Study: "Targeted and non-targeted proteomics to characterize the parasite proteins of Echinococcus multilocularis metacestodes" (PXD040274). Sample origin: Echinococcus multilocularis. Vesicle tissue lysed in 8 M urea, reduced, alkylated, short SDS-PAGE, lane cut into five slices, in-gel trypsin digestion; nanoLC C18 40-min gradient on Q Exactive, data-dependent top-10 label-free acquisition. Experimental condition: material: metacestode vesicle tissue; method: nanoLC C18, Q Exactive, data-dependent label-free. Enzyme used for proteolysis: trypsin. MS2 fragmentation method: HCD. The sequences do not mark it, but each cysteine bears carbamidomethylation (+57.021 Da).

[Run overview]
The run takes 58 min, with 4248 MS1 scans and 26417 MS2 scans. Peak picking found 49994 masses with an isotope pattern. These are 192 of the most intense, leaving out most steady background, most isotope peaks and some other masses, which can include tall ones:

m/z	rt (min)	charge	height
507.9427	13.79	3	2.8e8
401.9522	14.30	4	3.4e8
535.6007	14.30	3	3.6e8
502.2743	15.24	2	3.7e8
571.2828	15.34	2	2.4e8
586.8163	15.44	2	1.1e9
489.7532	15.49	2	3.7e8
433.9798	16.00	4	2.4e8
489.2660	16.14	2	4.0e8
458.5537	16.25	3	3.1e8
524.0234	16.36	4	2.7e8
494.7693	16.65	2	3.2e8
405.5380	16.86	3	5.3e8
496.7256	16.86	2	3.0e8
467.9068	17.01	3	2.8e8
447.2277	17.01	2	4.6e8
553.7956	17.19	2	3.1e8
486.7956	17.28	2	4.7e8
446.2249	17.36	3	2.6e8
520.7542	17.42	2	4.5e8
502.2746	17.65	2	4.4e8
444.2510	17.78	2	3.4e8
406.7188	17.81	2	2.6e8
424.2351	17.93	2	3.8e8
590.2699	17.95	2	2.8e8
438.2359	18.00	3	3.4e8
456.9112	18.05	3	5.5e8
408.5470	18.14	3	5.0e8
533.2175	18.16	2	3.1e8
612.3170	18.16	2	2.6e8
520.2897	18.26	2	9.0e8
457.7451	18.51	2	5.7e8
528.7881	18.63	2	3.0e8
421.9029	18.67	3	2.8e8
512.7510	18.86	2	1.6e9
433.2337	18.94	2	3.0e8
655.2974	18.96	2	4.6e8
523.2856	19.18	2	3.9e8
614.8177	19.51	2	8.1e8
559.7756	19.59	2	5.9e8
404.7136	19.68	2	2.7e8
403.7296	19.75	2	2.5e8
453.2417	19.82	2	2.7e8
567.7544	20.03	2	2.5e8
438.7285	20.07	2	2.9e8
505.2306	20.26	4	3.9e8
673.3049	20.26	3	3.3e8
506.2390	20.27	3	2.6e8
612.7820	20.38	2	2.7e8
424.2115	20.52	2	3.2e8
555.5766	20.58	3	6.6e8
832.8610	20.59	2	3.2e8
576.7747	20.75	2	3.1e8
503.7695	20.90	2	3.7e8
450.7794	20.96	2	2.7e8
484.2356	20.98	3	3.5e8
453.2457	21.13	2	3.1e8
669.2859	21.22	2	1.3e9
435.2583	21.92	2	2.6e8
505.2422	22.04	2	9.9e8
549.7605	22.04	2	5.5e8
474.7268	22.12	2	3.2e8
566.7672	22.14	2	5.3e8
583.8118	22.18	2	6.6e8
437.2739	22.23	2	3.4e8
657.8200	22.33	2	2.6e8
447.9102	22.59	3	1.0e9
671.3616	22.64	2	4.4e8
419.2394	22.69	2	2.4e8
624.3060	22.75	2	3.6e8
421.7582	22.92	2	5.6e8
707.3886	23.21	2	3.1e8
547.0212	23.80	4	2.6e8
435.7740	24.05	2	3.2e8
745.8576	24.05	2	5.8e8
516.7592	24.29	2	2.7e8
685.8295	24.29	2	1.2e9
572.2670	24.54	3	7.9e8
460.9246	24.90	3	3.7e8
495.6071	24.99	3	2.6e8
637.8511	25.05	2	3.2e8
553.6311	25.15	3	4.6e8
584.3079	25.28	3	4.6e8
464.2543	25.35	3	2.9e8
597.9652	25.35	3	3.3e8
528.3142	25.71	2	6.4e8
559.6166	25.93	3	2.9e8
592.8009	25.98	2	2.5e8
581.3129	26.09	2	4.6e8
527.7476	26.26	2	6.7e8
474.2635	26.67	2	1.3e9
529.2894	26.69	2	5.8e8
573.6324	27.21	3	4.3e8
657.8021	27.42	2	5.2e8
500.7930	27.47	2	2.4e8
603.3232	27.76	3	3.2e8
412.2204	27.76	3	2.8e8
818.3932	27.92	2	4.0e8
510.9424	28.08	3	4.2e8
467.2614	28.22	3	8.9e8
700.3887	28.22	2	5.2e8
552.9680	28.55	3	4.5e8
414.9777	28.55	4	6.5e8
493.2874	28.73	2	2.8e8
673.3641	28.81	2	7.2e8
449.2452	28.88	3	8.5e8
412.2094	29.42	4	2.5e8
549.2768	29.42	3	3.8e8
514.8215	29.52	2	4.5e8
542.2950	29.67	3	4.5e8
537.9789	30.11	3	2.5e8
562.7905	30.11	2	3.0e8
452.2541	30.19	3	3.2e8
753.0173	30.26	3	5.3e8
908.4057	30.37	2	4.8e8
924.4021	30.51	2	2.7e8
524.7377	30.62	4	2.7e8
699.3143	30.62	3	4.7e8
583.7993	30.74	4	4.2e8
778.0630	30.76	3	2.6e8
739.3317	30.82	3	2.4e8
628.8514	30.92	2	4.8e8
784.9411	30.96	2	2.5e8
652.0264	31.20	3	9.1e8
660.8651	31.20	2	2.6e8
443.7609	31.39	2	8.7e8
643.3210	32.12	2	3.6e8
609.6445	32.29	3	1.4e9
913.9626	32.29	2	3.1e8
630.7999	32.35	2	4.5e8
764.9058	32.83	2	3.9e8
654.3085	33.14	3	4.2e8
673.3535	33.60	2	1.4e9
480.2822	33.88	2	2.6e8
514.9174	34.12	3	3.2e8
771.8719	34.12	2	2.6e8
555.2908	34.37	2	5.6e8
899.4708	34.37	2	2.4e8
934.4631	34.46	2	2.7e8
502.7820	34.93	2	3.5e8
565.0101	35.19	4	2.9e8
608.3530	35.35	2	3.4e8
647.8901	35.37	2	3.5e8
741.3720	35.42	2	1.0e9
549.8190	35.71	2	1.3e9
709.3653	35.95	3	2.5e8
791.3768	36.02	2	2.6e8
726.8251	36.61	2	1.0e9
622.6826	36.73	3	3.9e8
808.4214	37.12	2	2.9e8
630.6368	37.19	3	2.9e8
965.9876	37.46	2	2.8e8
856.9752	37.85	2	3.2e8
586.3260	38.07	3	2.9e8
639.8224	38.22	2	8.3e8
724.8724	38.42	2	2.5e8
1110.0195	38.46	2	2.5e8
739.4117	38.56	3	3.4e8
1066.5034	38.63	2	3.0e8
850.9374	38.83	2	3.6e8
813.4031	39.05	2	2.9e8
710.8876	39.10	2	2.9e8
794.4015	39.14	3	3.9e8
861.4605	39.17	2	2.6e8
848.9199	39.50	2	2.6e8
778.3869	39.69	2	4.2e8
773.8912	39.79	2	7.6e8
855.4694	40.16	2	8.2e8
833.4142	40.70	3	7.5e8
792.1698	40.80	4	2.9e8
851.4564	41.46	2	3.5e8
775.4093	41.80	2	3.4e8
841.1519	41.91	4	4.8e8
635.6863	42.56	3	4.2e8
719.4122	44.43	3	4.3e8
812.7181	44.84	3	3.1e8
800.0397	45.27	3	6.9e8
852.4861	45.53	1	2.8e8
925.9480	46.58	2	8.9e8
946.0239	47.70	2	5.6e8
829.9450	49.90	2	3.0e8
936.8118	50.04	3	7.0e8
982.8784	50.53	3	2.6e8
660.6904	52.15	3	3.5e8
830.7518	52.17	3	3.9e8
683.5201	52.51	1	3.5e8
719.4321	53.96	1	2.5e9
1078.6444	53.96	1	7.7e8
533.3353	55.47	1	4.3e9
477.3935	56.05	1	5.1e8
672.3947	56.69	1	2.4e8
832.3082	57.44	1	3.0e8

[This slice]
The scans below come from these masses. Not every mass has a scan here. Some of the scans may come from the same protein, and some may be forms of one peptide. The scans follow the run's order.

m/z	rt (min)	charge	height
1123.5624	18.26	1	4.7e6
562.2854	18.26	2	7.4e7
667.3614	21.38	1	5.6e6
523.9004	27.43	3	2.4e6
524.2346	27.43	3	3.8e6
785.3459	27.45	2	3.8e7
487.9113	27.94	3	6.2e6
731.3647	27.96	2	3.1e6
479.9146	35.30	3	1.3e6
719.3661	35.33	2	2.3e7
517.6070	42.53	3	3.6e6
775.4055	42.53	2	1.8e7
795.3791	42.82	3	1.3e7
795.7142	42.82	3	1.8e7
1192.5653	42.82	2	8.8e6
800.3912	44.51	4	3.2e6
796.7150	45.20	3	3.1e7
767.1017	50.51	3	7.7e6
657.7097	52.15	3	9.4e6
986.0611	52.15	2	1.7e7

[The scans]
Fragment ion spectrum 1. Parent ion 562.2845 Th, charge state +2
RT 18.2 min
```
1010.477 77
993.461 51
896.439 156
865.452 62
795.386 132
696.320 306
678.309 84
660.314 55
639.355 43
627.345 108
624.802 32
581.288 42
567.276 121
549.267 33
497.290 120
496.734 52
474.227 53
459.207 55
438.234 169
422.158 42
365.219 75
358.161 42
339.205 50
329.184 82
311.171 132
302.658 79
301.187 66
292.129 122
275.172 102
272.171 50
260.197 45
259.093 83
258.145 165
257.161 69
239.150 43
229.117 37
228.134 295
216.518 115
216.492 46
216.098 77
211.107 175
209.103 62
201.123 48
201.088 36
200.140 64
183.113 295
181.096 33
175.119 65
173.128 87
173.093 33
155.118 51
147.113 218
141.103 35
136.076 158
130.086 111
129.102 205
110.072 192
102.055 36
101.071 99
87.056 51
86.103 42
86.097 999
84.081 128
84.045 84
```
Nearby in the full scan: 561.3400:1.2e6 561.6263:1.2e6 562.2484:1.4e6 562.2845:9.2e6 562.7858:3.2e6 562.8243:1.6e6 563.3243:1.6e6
Peptide candidates:
#1 LNTVEEYQK	99%
Fragment assignments:
84.045 → imm(E-H2O)
84.081 → imm(K-NH3)
86.097 → imm(L/I)
87.056 → imm(N)
101.071 → imm(Q)
102.055 → imm(E)
129.102 → y_1-H2O
130.086 → y_1-NH3
136.076 → imm(Y)
147.113 → y_1
173.128 → TV-CO internal
183.113 → TV-H2O internal
200.140 → a_2
201.123 → TV internal
211.107 → b_2-NH3
216.098 → NT internal
228.134 → b_2
229.117 → VE internal
257.161 → y_2-H2O
258.145 → y_2-NH3
259.093 → EE internal
275.172 → y_2
292.129 → YQ internal
301.187 → a_3
311.171 → b_3-H2O
329.184 → b_3
358.161 → VEE internal
422.158 → EEY internal
438.234 → y_3
459.207 → TVEE internal
496.734 → y_8-H2O(2+)
549.267 → y_4-H2O
567.276 → y_4
678.309 → y_5-H2O
696.320 → y_5
795.386 → y_6
896.439 → y_7
993.461 → y_8-NH3
1010.477 → y_8

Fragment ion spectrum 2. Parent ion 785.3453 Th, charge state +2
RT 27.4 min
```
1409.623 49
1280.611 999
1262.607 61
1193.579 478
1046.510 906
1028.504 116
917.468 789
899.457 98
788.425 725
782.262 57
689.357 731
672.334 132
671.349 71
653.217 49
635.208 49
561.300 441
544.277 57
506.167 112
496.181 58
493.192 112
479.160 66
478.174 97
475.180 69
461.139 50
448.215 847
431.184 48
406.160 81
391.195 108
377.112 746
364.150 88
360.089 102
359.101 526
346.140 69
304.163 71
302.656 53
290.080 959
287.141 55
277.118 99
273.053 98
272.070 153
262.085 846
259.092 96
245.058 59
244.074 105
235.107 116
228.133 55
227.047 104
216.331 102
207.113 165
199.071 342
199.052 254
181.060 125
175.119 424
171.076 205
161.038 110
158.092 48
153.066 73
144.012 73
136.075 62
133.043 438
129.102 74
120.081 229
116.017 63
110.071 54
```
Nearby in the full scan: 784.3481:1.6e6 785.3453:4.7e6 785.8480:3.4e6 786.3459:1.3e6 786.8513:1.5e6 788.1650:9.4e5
Peptide candidates:
#1 CESFEEVQIGSER	99%
Fragment assignments:
120.081 → imm(F)
133.043 → a_1
158.092 → y_1-NH3
175.119 → y_1
207.113 → SF-CO internal
228.133 → VQ internal
235.107 → SF internal
259.092 → EE internal
262.085 → a_2
272.070 → b_2-H2O
277.118 → FE internal
290.080 → b_2
304.163 → y_2
346.140 → ESF-H2O internal
359.101 → b_3-H2O
364.150 → ESF internal
377.112 → b_3
391.195 → y_3
406.160 → FEE internal
431.184 → y_4-NH3
448.215 → y_4
493.192 → ESFE internal
506.167 → b_4-H2O
544.277 → y_5-NH3
561.300 → y_5
635.208 → b_5-H2O
653.217 → b_5
671.349 → y_6-H2O
672.334 → y_6-NH3
689.357 → y_6
782.262 → b_6
788.425 → y_7
899.457 → y_8-H2O
917.468 → y_8
1028.504 → y_9-H2O
1046.510 → y_9
1193.579 → y_10
1262.607 → y_11-H2O
1280.611 → y_11

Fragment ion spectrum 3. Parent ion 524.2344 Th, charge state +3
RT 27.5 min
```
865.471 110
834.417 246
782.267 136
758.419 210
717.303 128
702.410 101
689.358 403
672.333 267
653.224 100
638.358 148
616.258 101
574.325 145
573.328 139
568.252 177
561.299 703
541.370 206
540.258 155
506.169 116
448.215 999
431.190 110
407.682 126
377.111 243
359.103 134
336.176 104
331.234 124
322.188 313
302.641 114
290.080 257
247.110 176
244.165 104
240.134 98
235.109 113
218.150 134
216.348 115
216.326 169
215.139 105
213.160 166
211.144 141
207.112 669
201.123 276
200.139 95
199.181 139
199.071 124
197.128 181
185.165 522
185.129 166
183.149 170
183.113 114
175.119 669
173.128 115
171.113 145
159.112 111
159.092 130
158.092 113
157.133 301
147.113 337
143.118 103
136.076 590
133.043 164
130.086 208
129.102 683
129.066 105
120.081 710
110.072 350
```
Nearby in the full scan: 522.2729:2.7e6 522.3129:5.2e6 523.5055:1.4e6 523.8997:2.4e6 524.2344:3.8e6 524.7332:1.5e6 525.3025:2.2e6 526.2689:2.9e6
Peptide candidates:
#1 CESFEEVQIGSER via the M+1 peak	99%
Fragment assignments:
120.081 → imm(F)
133.043 → a_1
158.092 → y_1-NH3
175.119 → y_1
290.080 → b_2
336.176 → y_6-H2O(2+)
359.103 → b_3-H2O
377.111 → b_3
431.190 → y_4-NH3
448.215 → y_4
506.169 → b_4-H2O
561.299 → y_5
653.224 → b_5
672.333 → y_6-NH3
689.358 → y_6
782.267 → b_6

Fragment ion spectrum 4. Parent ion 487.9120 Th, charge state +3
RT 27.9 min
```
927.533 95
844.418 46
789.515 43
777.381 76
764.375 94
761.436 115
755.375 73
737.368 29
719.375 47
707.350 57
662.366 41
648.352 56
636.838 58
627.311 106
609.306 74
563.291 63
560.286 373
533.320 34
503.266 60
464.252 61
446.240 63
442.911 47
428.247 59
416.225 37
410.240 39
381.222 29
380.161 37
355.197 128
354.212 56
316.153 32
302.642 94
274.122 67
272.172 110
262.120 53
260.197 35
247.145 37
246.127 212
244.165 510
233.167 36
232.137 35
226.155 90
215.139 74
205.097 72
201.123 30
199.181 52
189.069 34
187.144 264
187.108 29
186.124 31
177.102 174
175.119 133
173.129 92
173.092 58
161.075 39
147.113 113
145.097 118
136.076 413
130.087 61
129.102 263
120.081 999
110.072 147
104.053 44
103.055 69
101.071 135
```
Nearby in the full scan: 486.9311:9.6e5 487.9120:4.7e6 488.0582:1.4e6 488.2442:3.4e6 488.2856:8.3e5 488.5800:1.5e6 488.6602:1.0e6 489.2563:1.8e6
Peptide candidates:
#1 KTFSYAGFGMQPK	99%
Fragment assignments:
101.071 → imm(Q)
104.053 → imm(M)
120.081 → imm(F)
129.102 → y_1-H2O
130.087 → y_1-NH3
136.076 → imm(Y)
147.113 → y_1
161.075 → GM-CO internal
177.102 → GF-CO internal
189.069 → GM internal
205.097 → GF internal
226.155 → y_2-H2O
244.165 → y_2
262.120 → GFG internal
354.212 → y_3-H2O
355.197 → y_3-NH3
446.240 → b_4-H2O
464.252 → b_4
503.266 → y_4
560.286 → y_5
609.306 → b_5-H2O
627.311 → b_5
707.350 → y_6
737.368 → b_7-H2O
755.375 → b_7
764.375 → y_7

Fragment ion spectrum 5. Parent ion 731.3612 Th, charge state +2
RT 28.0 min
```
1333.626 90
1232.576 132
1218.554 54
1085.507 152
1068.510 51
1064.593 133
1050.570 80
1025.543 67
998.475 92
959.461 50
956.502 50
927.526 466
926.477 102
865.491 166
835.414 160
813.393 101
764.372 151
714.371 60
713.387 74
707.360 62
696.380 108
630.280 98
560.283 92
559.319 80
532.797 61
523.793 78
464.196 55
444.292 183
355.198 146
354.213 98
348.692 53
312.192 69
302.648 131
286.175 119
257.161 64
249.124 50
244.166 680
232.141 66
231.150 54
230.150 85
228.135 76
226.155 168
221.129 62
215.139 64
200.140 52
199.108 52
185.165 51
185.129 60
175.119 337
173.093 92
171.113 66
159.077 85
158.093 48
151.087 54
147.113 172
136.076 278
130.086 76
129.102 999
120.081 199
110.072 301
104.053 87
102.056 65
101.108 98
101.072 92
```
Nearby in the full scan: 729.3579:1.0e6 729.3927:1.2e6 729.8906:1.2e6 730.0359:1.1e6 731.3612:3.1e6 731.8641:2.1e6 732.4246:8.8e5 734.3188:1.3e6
The same neutral mass as scan 4, in a different charge state and at about the same time. Shared peaks include that scan's y_1, y_2, y_5, y_6 and y_7.
Peptide candidates:
#1 KTFSYAGFGMQPK	99%
Fragment assignments:
101.072 → imm(Q)
101.108 → a_1
104.053 → imm(M)
120.081 → imm(F)
129.102 → y_1-H2O
130.086 → y_1-NH3
136.076 → imm(Y)
147.113 → y_1
226.155 → y_2-H2O
230.150 → b_2
244.166 → y_2
354.213 → y_3-H2O
355.198 → y_3-NH3
464.196 → FGMQ internal
560.283 → y_5
707.360 → y_6
764.372 → y_7
835.414 → y_8
959.461 → b_9
998.475 → y_9
1085.507 → y_10
1218.554 → b_11
1232.576 → y_11
1333.626 → y_12

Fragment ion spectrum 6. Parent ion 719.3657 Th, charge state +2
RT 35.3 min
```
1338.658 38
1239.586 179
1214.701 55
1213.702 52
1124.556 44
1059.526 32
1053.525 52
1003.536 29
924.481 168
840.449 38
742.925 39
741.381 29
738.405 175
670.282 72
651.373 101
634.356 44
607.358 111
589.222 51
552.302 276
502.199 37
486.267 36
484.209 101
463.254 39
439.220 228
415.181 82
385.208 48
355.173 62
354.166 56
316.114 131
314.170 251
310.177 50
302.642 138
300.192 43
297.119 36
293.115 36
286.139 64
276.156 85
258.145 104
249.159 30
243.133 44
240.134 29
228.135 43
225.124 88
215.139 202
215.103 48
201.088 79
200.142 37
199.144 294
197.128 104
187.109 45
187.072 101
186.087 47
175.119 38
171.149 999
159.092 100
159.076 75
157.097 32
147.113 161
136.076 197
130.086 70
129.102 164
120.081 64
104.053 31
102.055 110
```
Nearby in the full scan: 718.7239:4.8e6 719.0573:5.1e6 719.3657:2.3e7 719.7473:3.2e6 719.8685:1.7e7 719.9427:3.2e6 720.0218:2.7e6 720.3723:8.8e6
Peptide candidates:
#1 VVDAEWSVLYEK	99%
Fragment assignments:
102.055 → imm(E)
129.102 → y_1-H2O
130.086 → y_1-NH3
136.076 → imm(Y)
147.113 → y_1
159.076 → DA-CO internal
159.092 → imm(W)
171.149 → a_2
187.072 → DA internal
187.109 → SV internal
199.144 → b_2
201.088 → AE internal
215.103 → VD internal
258.145 → y_2-H2O
276.156 → y_2
286.139 → VDA internal
293.115 → YE internal
300.192 → SVL internal
314.170 → b_3
316.114 → DAE internal
385.208 → b_4
415.181 → VDAE internal
439.220 → y_3
463.254 → SVLY internal
552.302 → y_4
651.373 → y_5
738.405 → y_6
924.481 → y_7
1053.525 → y_8
1124.556 → y_9
1239.586 → y_10
1338.658 → y_11

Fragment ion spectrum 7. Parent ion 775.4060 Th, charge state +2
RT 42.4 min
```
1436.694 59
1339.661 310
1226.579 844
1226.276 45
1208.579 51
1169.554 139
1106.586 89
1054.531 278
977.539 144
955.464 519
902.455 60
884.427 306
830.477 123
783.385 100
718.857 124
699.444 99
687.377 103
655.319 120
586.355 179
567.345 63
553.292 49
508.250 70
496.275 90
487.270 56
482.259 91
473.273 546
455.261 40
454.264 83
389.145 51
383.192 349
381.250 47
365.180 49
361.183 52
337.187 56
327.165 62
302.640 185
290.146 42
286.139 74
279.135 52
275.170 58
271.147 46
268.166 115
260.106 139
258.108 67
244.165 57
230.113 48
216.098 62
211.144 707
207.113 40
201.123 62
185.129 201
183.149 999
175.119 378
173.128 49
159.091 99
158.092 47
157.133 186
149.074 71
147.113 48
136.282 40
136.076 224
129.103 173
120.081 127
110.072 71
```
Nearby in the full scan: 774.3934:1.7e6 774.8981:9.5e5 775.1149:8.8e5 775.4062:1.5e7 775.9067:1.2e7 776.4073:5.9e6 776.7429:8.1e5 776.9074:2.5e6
Peptide candidates:
#1 LPIGDVATQFFADR	99%
Fragment assignments:
120.081 → imm(F)
158.092 → y_1-NH3
175.119 → y_1
183.149 → a_2
211.144 → b_2
230.113 → TQ internal
268.166 → PIG internal
286.139 → IGD internal
290.146 → y_2
361.183 → y_3
381.250 → b_4
383.192 → PIGD internal
482.259 → PIGDV internal
496.275 → b_5
508.250 → y_4
655.319 → y_5
718.857 → y_13(2+)
783.385 → y_6
884.427 → y_7
955.464 → y_8
1054.531 → y_9
1169.554 → y_10
1208.579 → y_11-H2O
1226.579 → y_11
1339.661 → y_12
Apparently also in the isolation window: LAMQEFMILPTGAK, charge 2, m/z 775.41; its peaks: y_1 147.113, b_2 185.129, y_3 275.170, y_5 473.273, y_6 586.355, y_7 699.444, y_8 830.477, y_10 1106.586

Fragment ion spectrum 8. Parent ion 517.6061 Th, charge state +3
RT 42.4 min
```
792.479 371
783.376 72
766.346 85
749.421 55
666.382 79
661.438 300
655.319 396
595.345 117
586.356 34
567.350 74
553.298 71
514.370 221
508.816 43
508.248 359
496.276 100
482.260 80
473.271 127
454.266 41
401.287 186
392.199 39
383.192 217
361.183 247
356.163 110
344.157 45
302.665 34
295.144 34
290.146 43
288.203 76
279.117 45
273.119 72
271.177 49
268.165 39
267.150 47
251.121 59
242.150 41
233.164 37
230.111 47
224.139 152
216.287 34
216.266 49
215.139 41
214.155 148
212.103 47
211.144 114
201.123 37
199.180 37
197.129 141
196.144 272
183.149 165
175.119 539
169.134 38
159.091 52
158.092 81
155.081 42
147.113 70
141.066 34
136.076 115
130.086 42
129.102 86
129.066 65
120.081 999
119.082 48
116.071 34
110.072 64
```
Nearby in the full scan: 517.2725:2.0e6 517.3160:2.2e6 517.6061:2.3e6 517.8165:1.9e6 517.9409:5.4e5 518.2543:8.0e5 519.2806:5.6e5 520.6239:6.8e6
Peptide candidates:
#1 LPIGDVATQFFADR via the M+1 peak	99%
Fragment assignments:
120.081 → imm(F)
158.092 → y_1-NH3
175.119 → y_1
183.149 → a_2
211.144 → b_2
212.103 → TQ-H2O internal
230.111 → TQ internal
267.150 → FF-CO internal
268.165 → PIG internal
273.119 → y_2-NH3
290.146 → y_2
295.144 → FF internal
344.157 → y_3-NH3
361.183 → y_3
383.192 → PIGD internal
482.260 → PIGDV internal
496.276 → b_5
508.248 → y_4
553.298 → PIGDVA internal
567.350 → a_6
595.345 → b_6
655.319 → y_5
666.382 → b_7
749.421 → b_8-H2O
766.346 → y_6-NH3
783.376 → y_6

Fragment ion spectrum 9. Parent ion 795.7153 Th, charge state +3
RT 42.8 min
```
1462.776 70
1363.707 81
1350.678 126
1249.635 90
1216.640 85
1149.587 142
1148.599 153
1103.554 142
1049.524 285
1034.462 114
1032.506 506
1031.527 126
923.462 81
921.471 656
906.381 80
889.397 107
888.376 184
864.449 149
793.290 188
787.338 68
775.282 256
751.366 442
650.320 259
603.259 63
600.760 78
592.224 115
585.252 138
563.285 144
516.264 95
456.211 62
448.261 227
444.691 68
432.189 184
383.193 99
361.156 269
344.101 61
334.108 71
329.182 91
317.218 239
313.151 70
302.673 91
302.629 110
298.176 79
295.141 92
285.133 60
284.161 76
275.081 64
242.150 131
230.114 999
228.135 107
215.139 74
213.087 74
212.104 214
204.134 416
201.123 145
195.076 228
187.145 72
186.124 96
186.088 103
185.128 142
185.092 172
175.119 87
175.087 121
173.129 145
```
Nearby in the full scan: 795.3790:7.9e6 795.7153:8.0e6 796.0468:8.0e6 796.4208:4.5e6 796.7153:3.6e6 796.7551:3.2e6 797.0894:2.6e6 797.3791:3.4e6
Peptide candidates:
#1 TQMACGGSIQTTVQGLTSDMLGK via the M+1 peak	99%
Fragment assignments:
173.129 → SI-CO internal
186.088 → QG internal
186.124 → y_2-H2O
187.145 → LT-CO internal
201.123 → SI internal
204.134 → y_2
212.104 → b_2-H2O
213.087 → b_2-NH3
215.139 → LT internal
228.135 → VQ internal
230.114 → b_2
242.150 → IQ internal
275.081 → CGG internal
317.218 → y_3
329.182 → SIQ internal
334.108 → SDM internal
361.156 → b_3
432.189 → b_4
448.261 → y_4
516.264 → y_10-H2O(2+)
563.285 → y_5
592.224 → b_5
650.320 → y_6
751.366 → y_7
775.282 → b_8-H2O
793.290 → b_8
864.449 → y_8
888.376 → b_9-H2O
906.381 → b_9
921.471 → y_9
1031.527 → y_10-H2O
1032.506 → y_10-NH3
1049.524 → y_10
1148.599 → y_11
1249.635 → y_12
1350.678 → y_13

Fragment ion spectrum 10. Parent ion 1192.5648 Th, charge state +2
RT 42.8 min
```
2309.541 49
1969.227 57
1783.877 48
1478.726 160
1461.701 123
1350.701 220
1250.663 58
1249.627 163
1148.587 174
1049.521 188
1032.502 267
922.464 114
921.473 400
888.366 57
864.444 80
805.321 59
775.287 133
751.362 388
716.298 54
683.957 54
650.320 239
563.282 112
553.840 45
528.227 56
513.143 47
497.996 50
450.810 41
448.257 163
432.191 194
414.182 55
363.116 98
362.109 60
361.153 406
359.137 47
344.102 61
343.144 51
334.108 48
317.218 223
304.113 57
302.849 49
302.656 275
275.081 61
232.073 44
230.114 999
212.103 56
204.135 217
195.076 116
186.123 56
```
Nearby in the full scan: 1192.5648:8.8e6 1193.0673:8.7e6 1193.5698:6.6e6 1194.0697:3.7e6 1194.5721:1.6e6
Peptide candidates:
#1 TQMACGGSIQTTVQGLTSDMLGK	99%
Fragment assignments:
186.123 → y_2-H2O
204.135 → y_2
212.103 → b_2-H2O
230.114 → b_2
232.073 → AC internal
275.081 → CGG internal
304.113 → TSD internal
317.218 → y_3
334.108 → SDM internal
343.144 → b_3-H2O
361.153 → b_3
362.109 → CGGS internal
363.116 → MAC internal
414.182 → b_4-H2O
432.191 → b_4
448.257 → y_4
563.282 → y_5
650.320 → y_6
751.362 → y_7
775.287 → b_8-H2O
864.444 → y_8
888.366 → b_9-H2O
921.473 → y_9
1032.502 → y_10-NH3
1049.521 → y_10
1148.587 → y_11
1249.627 → y_12
1350.701 → y_13
1461.701 → y_14-NH3
1478.726 → y_14

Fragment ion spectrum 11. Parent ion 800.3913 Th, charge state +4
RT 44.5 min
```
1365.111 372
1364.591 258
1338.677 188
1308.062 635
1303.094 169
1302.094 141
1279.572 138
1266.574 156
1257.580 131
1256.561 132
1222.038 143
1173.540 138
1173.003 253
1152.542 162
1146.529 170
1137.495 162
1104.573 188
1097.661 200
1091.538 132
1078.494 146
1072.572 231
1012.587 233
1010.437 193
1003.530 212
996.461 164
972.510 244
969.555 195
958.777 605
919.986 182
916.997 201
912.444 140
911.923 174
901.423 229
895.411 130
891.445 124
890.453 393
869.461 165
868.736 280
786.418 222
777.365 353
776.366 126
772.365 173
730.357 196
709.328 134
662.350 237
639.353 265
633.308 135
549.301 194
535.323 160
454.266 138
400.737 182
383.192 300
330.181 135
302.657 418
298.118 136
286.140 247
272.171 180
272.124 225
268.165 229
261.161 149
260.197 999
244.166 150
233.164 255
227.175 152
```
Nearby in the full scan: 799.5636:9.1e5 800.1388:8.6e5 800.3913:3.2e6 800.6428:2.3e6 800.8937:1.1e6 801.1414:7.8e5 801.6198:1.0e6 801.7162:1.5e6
Peptide candidates:
#1 LPIGDVATQFFADRDMFCAGRVPEEDLK via the M+1 peak	90%
Fragment assignments:
260.197 → y_2
268.165 → PIG internal
272.124 → GDV internal
286.140 → IGD internal
383.192 → PIGD internal
633.308 → y_5
730.357 → y_6
776.366 → y_13(2+)
901.423 → y_23(3+)
911.923 → y_15(2+)
958.777 → y_25(3+)
996.461 → y_26(3+)
1078.494 → b_19(2+)
1257.580 → y_21-H2O(2+)
1266.574 → y_21(2+)
1302.094 → y_22(2+)

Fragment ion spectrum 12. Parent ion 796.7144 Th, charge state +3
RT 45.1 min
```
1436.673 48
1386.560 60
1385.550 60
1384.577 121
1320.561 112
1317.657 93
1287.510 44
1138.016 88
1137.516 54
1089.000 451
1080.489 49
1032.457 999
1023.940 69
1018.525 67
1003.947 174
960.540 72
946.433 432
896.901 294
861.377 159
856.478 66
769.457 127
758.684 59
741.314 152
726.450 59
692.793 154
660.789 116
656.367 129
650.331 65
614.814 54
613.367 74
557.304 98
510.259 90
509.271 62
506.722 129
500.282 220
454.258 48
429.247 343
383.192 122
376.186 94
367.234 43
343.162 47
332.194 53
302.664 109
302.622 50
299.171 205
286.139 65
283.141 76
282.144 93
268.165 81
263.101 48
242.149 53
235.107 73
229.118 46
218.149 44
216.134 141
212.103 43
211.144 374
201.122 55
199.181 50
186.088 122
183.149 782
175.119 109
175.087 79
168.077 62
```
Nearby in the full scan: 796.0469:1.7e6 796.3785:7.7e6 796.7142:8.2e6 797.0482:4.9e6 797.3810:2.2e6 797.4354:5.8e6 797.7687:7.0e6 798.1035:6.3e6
Peptide candidates:
#1 LPIGDVATQFFADRDMFCAGR via the M+1 peak	99%
Fragment assignments:
175.119 → y_1
183.149 → a_2
211.144 → b_2
268.165 → PIG internal
286.139 → IGD internal
343.162 → GDVA internal
383.192 → PIGD internal
506.722 → y_8(2+)
741.314 → y_6
758.684 → y_20(3+)
861.377 → y_14(2+)
896.901 → y_15(2+)
946.433 → y_16(2+)
1003.947 → y_17(2+)
1023.940 → y_18-NH3(2+)
1032.457 → y_18(2+)
1080.489 → y_19-NH3(2+)
1089.000 → y_19(2+)
1137.516 → y_20(2+)
1138.016 → y_20(2+)+i

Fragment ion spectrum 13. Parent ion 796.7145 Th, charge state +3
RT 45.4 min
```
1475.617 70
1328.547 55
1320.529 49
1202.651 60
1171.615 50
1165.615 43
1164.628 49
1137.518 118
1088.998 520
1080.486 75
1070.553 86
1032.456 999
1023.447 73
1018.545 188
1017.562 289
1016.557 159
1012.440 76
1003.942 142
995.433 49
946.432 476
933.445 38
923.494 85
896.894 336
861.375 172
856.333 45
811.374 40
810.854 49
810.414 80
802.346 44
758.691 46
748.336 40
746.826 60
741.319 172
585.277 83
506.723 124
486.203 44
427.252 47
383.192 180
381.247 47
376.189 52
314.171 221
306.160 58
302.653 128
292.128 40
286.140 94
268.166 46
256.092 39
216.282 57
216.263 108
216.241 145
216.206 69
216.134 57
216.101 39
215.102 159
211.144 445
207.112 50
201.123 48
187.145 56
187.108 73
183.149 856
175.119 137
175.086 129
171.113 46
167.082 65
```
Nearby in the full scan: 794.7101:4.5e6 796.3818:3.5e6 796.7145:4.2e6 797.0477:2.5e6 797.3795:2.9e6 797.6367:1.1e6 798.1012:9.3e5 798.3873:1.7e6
Peptide candidates:
#1 LPIGDVATQFFADRDMFCAGR via the M+1 peak	99%
Fragment assignments:
171.113 → IG internal
175.119 → y_1
183.149 → a_2
187.108 → DV-CO internal
211.144 → b_2
215.102 → DV internal
268.166 → PIG internal
286.140 → IGD internal
381.247 → b_4
383.192 → PIGD internal
506.723 → y_8(2+)
741.319 → y_6
746.826 → y_12(2+)
802.346 → y_13-NH3(2+)
810.854 → y_13(2+)
856.333 → y_7
861.375 → y_14(2+)
896.894 → y_15(2+)
946.432 → y_16(2+)
1003.942 → y_17(2+)
1012.440 → y_8
1023.447 → y_18-H2O(2+)
1032.456 → y_18(2+)
1080.486 → y_19-NH3(2+)
1088.998 → y_19(2+)
1137.518 → y_20(2+)
1171.615 → b_11-H2O
1328.547 → y_11-NH3
1475.617 → y_12-NH3

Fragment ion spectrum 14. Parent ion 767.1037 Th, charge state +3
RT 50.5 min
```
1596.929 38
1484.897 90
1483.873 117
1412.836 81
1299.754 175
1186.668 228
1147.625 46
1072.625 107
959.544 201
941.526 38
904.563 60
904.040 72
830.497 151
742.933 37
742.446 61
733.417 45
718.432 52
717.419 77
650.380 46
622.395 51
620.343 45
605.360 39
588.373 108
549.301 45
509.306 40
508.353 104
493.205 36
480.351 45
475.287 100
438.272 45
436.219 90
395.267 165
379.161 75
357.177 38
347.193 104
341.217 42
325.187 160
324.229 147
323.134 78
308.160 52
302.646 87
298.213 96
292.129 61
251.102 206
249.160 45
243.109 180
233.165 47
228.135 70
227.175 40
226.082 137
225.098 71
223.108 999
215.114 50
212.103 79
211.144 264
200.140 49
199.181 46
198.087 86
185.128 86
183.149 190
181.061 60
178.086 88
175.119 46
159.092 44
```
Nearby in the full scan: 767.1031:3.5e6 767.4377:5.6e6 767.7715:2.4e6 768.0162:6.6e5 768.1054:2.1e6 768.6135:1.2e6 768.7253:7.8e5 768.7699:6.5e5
Peptide candidates:
#1 SYQNPLIALLNIELELKAEK	99%
Fragment assignments:
183.149 → PL-CO internal
185.128 → IA internal
199.181 → LI-CO internal
200.140 → KA internal
211.144 → PL internal
212.103 → NP internal
215.114 → QN-CO internal
223.108 → a_2
227.175 → LI internal
228.135 → LN internal
243.109 → QN internal
251.102 → b_2
292.129 → YQ internal
298.213 → LIA internal
324.229 → PLI internal
325.187 → NPL internal
341.217 → LLN internal
347.193 → y_3
357.177 → NIE internal
379.161 → b_3
395.267 → PLIA internal
438.272 → NPLI internal
475.287 → y_4
493.205 → b_4
508.353 → PLIAL internal
588.373 → y_5
650.380 → y_11(2+)
717.419 → y_6
742.446 → y_13(2+)
830.497 → y_7
941.526 → y_8-H2O
959.544 → y_8
1072.625 → y_9
1186.668 → y_10
1299.754 → y_11
1412.836 → y_12
1483.873 → y_13

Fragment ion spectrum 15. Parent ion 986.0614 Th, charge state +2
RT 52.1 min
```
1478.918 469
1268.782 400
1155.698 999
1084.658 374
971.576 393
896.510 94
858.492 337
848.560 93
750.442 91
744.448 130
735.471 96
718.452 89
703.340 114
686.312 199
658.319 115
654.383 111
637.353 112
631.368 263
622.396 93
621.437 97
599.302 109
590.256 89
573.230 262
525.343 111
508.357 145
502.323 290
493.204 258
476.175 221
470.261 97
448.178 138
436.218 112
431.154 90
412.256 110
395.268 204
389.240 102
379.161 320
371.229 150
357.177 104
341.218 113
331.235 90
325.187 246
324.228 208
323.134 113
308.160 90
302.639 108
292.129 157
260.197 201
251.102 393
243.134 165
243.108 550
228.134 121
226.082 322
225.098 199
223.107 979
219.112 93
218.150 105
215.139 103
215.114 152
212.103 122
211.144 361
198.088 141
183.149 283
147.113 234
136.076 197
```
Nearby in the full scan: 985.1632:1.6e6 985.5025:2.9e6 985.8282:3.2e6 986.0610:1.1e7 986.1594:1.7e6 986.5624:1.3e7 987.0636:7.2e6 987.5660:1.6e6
Compared with scan 14, this peptide measures about 328.18 Da lighter. Recurring here: scan 14's b_2, b_3 and b_4. Shifted by that mass: scan 14's y_5 to 260.197 (y_2 here), y_6 to 389.240 (y_3 here), y_7 to 502.323 (y_4 here), y_8 to 631.368 (y_5 here), y_9 to 744.448 (y_6 here).
Peptide candidates:
#1 SYQNPLIALLNIELELK	99%
Fragment assignments:
136.076 → imm(Y)
147.113 → y_1
183.149 → PL-CO internal
211.144 → PL internal
212.103 → NP internal
215.114 → QN-CO internal
215.139 → IE-CO internal
223.107 → a_2
228.134 → LN internal
243.108 → QN internal
243.134 → IE internal
251.102 → b_2
260.197 → y_2
292.129 → YQ internal
324.228 → PLI internal
325.187 → NPL internal
341.218 → LLN internal
357.177 → NIE internal
371.229 → y_3-H2O
379.161 → b_3
389.240 → y_3
395.268 → PLIA internal
412.256 → ALLN internal
470.261 → LNIE internal
476.175 → b_4-NH3
493.204 → b_4
502.323 → y_4
573.230 → b_5-NH3
590.256 → b_5
621.437 → PLIALL internal
631.368 → y_5
686.312 → b_6-NH3
703.340 → b_6
744.448 → y_6
858.492 → y_7
971.576 → y_8
1084.658 → y_9
1155.698 → y_10
1268.782 → y_11
1478.918 → y_13

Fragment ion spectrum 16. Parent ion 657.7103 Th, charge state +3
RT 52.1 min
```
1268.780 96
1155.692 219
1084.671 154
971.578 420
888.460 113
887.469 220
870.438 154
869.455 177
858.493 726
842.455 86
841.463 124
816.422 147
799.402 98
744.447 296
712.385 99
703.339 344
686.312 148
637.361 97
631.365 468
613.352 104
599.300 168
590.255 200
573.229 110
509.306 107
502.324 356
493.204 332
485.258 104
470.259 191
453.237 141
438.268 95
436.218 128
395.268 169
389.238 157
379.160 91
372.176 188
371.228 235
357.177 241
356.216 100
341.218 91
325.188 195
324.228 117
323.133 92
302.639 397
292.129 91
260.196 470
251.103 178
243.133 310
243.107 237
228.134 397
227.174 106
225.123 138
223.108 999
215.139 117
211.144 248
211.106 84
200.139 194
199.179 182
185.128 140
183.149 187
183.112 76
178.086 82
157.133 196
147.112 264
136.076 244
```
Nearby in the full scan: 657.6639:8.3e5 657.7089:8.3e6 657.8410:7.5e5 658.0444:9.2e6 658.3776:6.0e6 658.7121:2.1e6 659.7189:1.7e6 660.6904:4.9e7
The same neutral mass as scan 15, at another charge and at about the same time. Shared peaks include scan 15's y_4, y_5, y_6, y_7, y_8, y_9, y_10 and y_11.
Peptide candidates:
#1 SYQNPLIALLNIELELK	99%
Fragment assignments:
136.076 → imm(Y)
147.112 → y_1
157.133 → IA-CO internal
183.149 → PL-CO internal
185.128 → IA internal
199.179 → LI-CO internal
200.139 → LN-CO internal
211.144 → PL internal
215.139 → IE-CO internal
223.108 → a_2
225.123 → IE-H2O internal
227.174 → LI internal
228.134 → LN internal
243.107 → QN internal
243.133 → IE internal
251.103 → b_2
260.196 → y_2
292.129 → YQ internal
324.228 → PLI internal
325.188 → NPL internal
341.218 → LLN internal
356.216 → IEL internal
357.177 → NIE internal
371.228 → y_3-H2O
372.176 → ELE internal
379.160 → b_3
389.238 → y_3
395.268 → PLIA internal
438.268 → NPLI internal
470.259 → LNIE internal
485.258 → IELE internal
493.204 → b_4
502.324 → y_4
573.229 → b_5-NH3
590.255 → b_5
613.352 → y_5-H2O
631.365 → y_5
686.312 → b_6-NH3
703.339 → b_6
744.447 → y_6
799.402 → b_7-NH3
816.422 → b_7
841.463 → y_7-NH3
858.493 → y_7
869.455 → b_8-H2O
870.438 → b_8-NH3
887.469 → b_8
971.578 → y_8
1084.671 → y_9
1155.692 → y_10
1268.780 → y_11

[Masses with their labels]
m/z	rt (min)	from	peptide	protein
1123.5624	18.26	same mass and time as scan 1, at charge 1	LNTVEEYQK	T-complex protein 1 subunit eta (A0A068Y841)
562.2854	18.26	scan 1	LNTVEEYQK	T-complex protein 1 subunit eta (A0A068Y841)
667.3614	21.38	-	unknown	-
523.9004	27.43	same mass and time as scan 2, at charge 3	CESFEEVQIGSER	T-complex protein 1 subunit eta (A0A068Y841)
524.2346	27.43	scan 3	CESFEEVQIGSER via the M+1 peak	T-complex protein 1 subunit eta (A0A068Y841)
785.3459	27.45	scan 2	CESFEEVQIGSER	T-complex protein 1 subunit eta (A0A068Y841)
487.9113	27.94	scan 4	KTFSYAGFGMQPK	T-complex protein 1 subunit eta (A0A068Y841)
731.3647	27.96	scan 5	KTFSYAGFGMQPK	T-complex protein 1 subunit eta (A0A068Y841)
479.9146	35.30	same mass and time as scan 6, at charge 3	VVDAEWSVLYEK	T-complex protein 1 subunit eta (A0A068Y841)
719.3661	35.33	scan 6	VVDAEWSVLYEK	T-complex protein 1 subunit eta (A0A068Y841)
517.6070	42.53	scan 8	LPIGDVATQFFADR via the M+1 peak	T-complex protein 1 subunit eta (A0A068Y841)
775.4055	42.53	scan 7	LPIGDVATQFFADR	T-complex protein 1 subunit eta (A0A068Y841)
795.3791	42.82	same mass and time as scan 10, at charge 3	TQMACGGSIQTTVQGLTSDMLGK	T-complex protein 1 subunit eta (A0A068Y841)
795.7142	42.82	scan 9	TQMACGGSIQTTVQGLTSDMLGK via the M+1 peak	T-complex protein 1 subunit eta (A0A068Y841)
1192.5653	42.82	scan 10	TQMACGGSIQTTVQGLTSDMLGK	T-complex protein 1 subunit eta (A0A068Y841)
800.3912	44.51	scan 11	LPIGDVATQFFADRDMFCAGRVPEEDLK via the M+1 peak	T-complex protein 1 subunit eta (A0A068Y841)
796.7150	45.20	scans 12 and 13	LPIGDVATQFFADRDMFCAGR via the M+1 peak	T-complex protein 1 subunit eta (A0A068Y841)
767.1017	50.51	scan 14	SYQNPLIALLNIELELKAEK	T-complex protein 1 subunit eta (A0A068Y841)
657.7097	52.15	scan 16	SYQNPLIALLNIELELK	T-complex protein 1 subunit eta (A0A068Y841)
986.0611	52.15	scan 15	SYQNPLIALLNIELELK	T-complex protein 1 subunit eta (A0A068Y841)

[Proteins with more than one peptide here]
- Scans 1, 2, 3, 4, 5, 6, 7, 8, 9, 10, 11, 12, 13, 14, 15 and 16: 10 peptides of T-complex protein 1 subunit eta (EmuJ_000576700, A0A068Y841). These scans cover residues 218-250, 257-277, 293-320 and 322-357 of its 550 residues.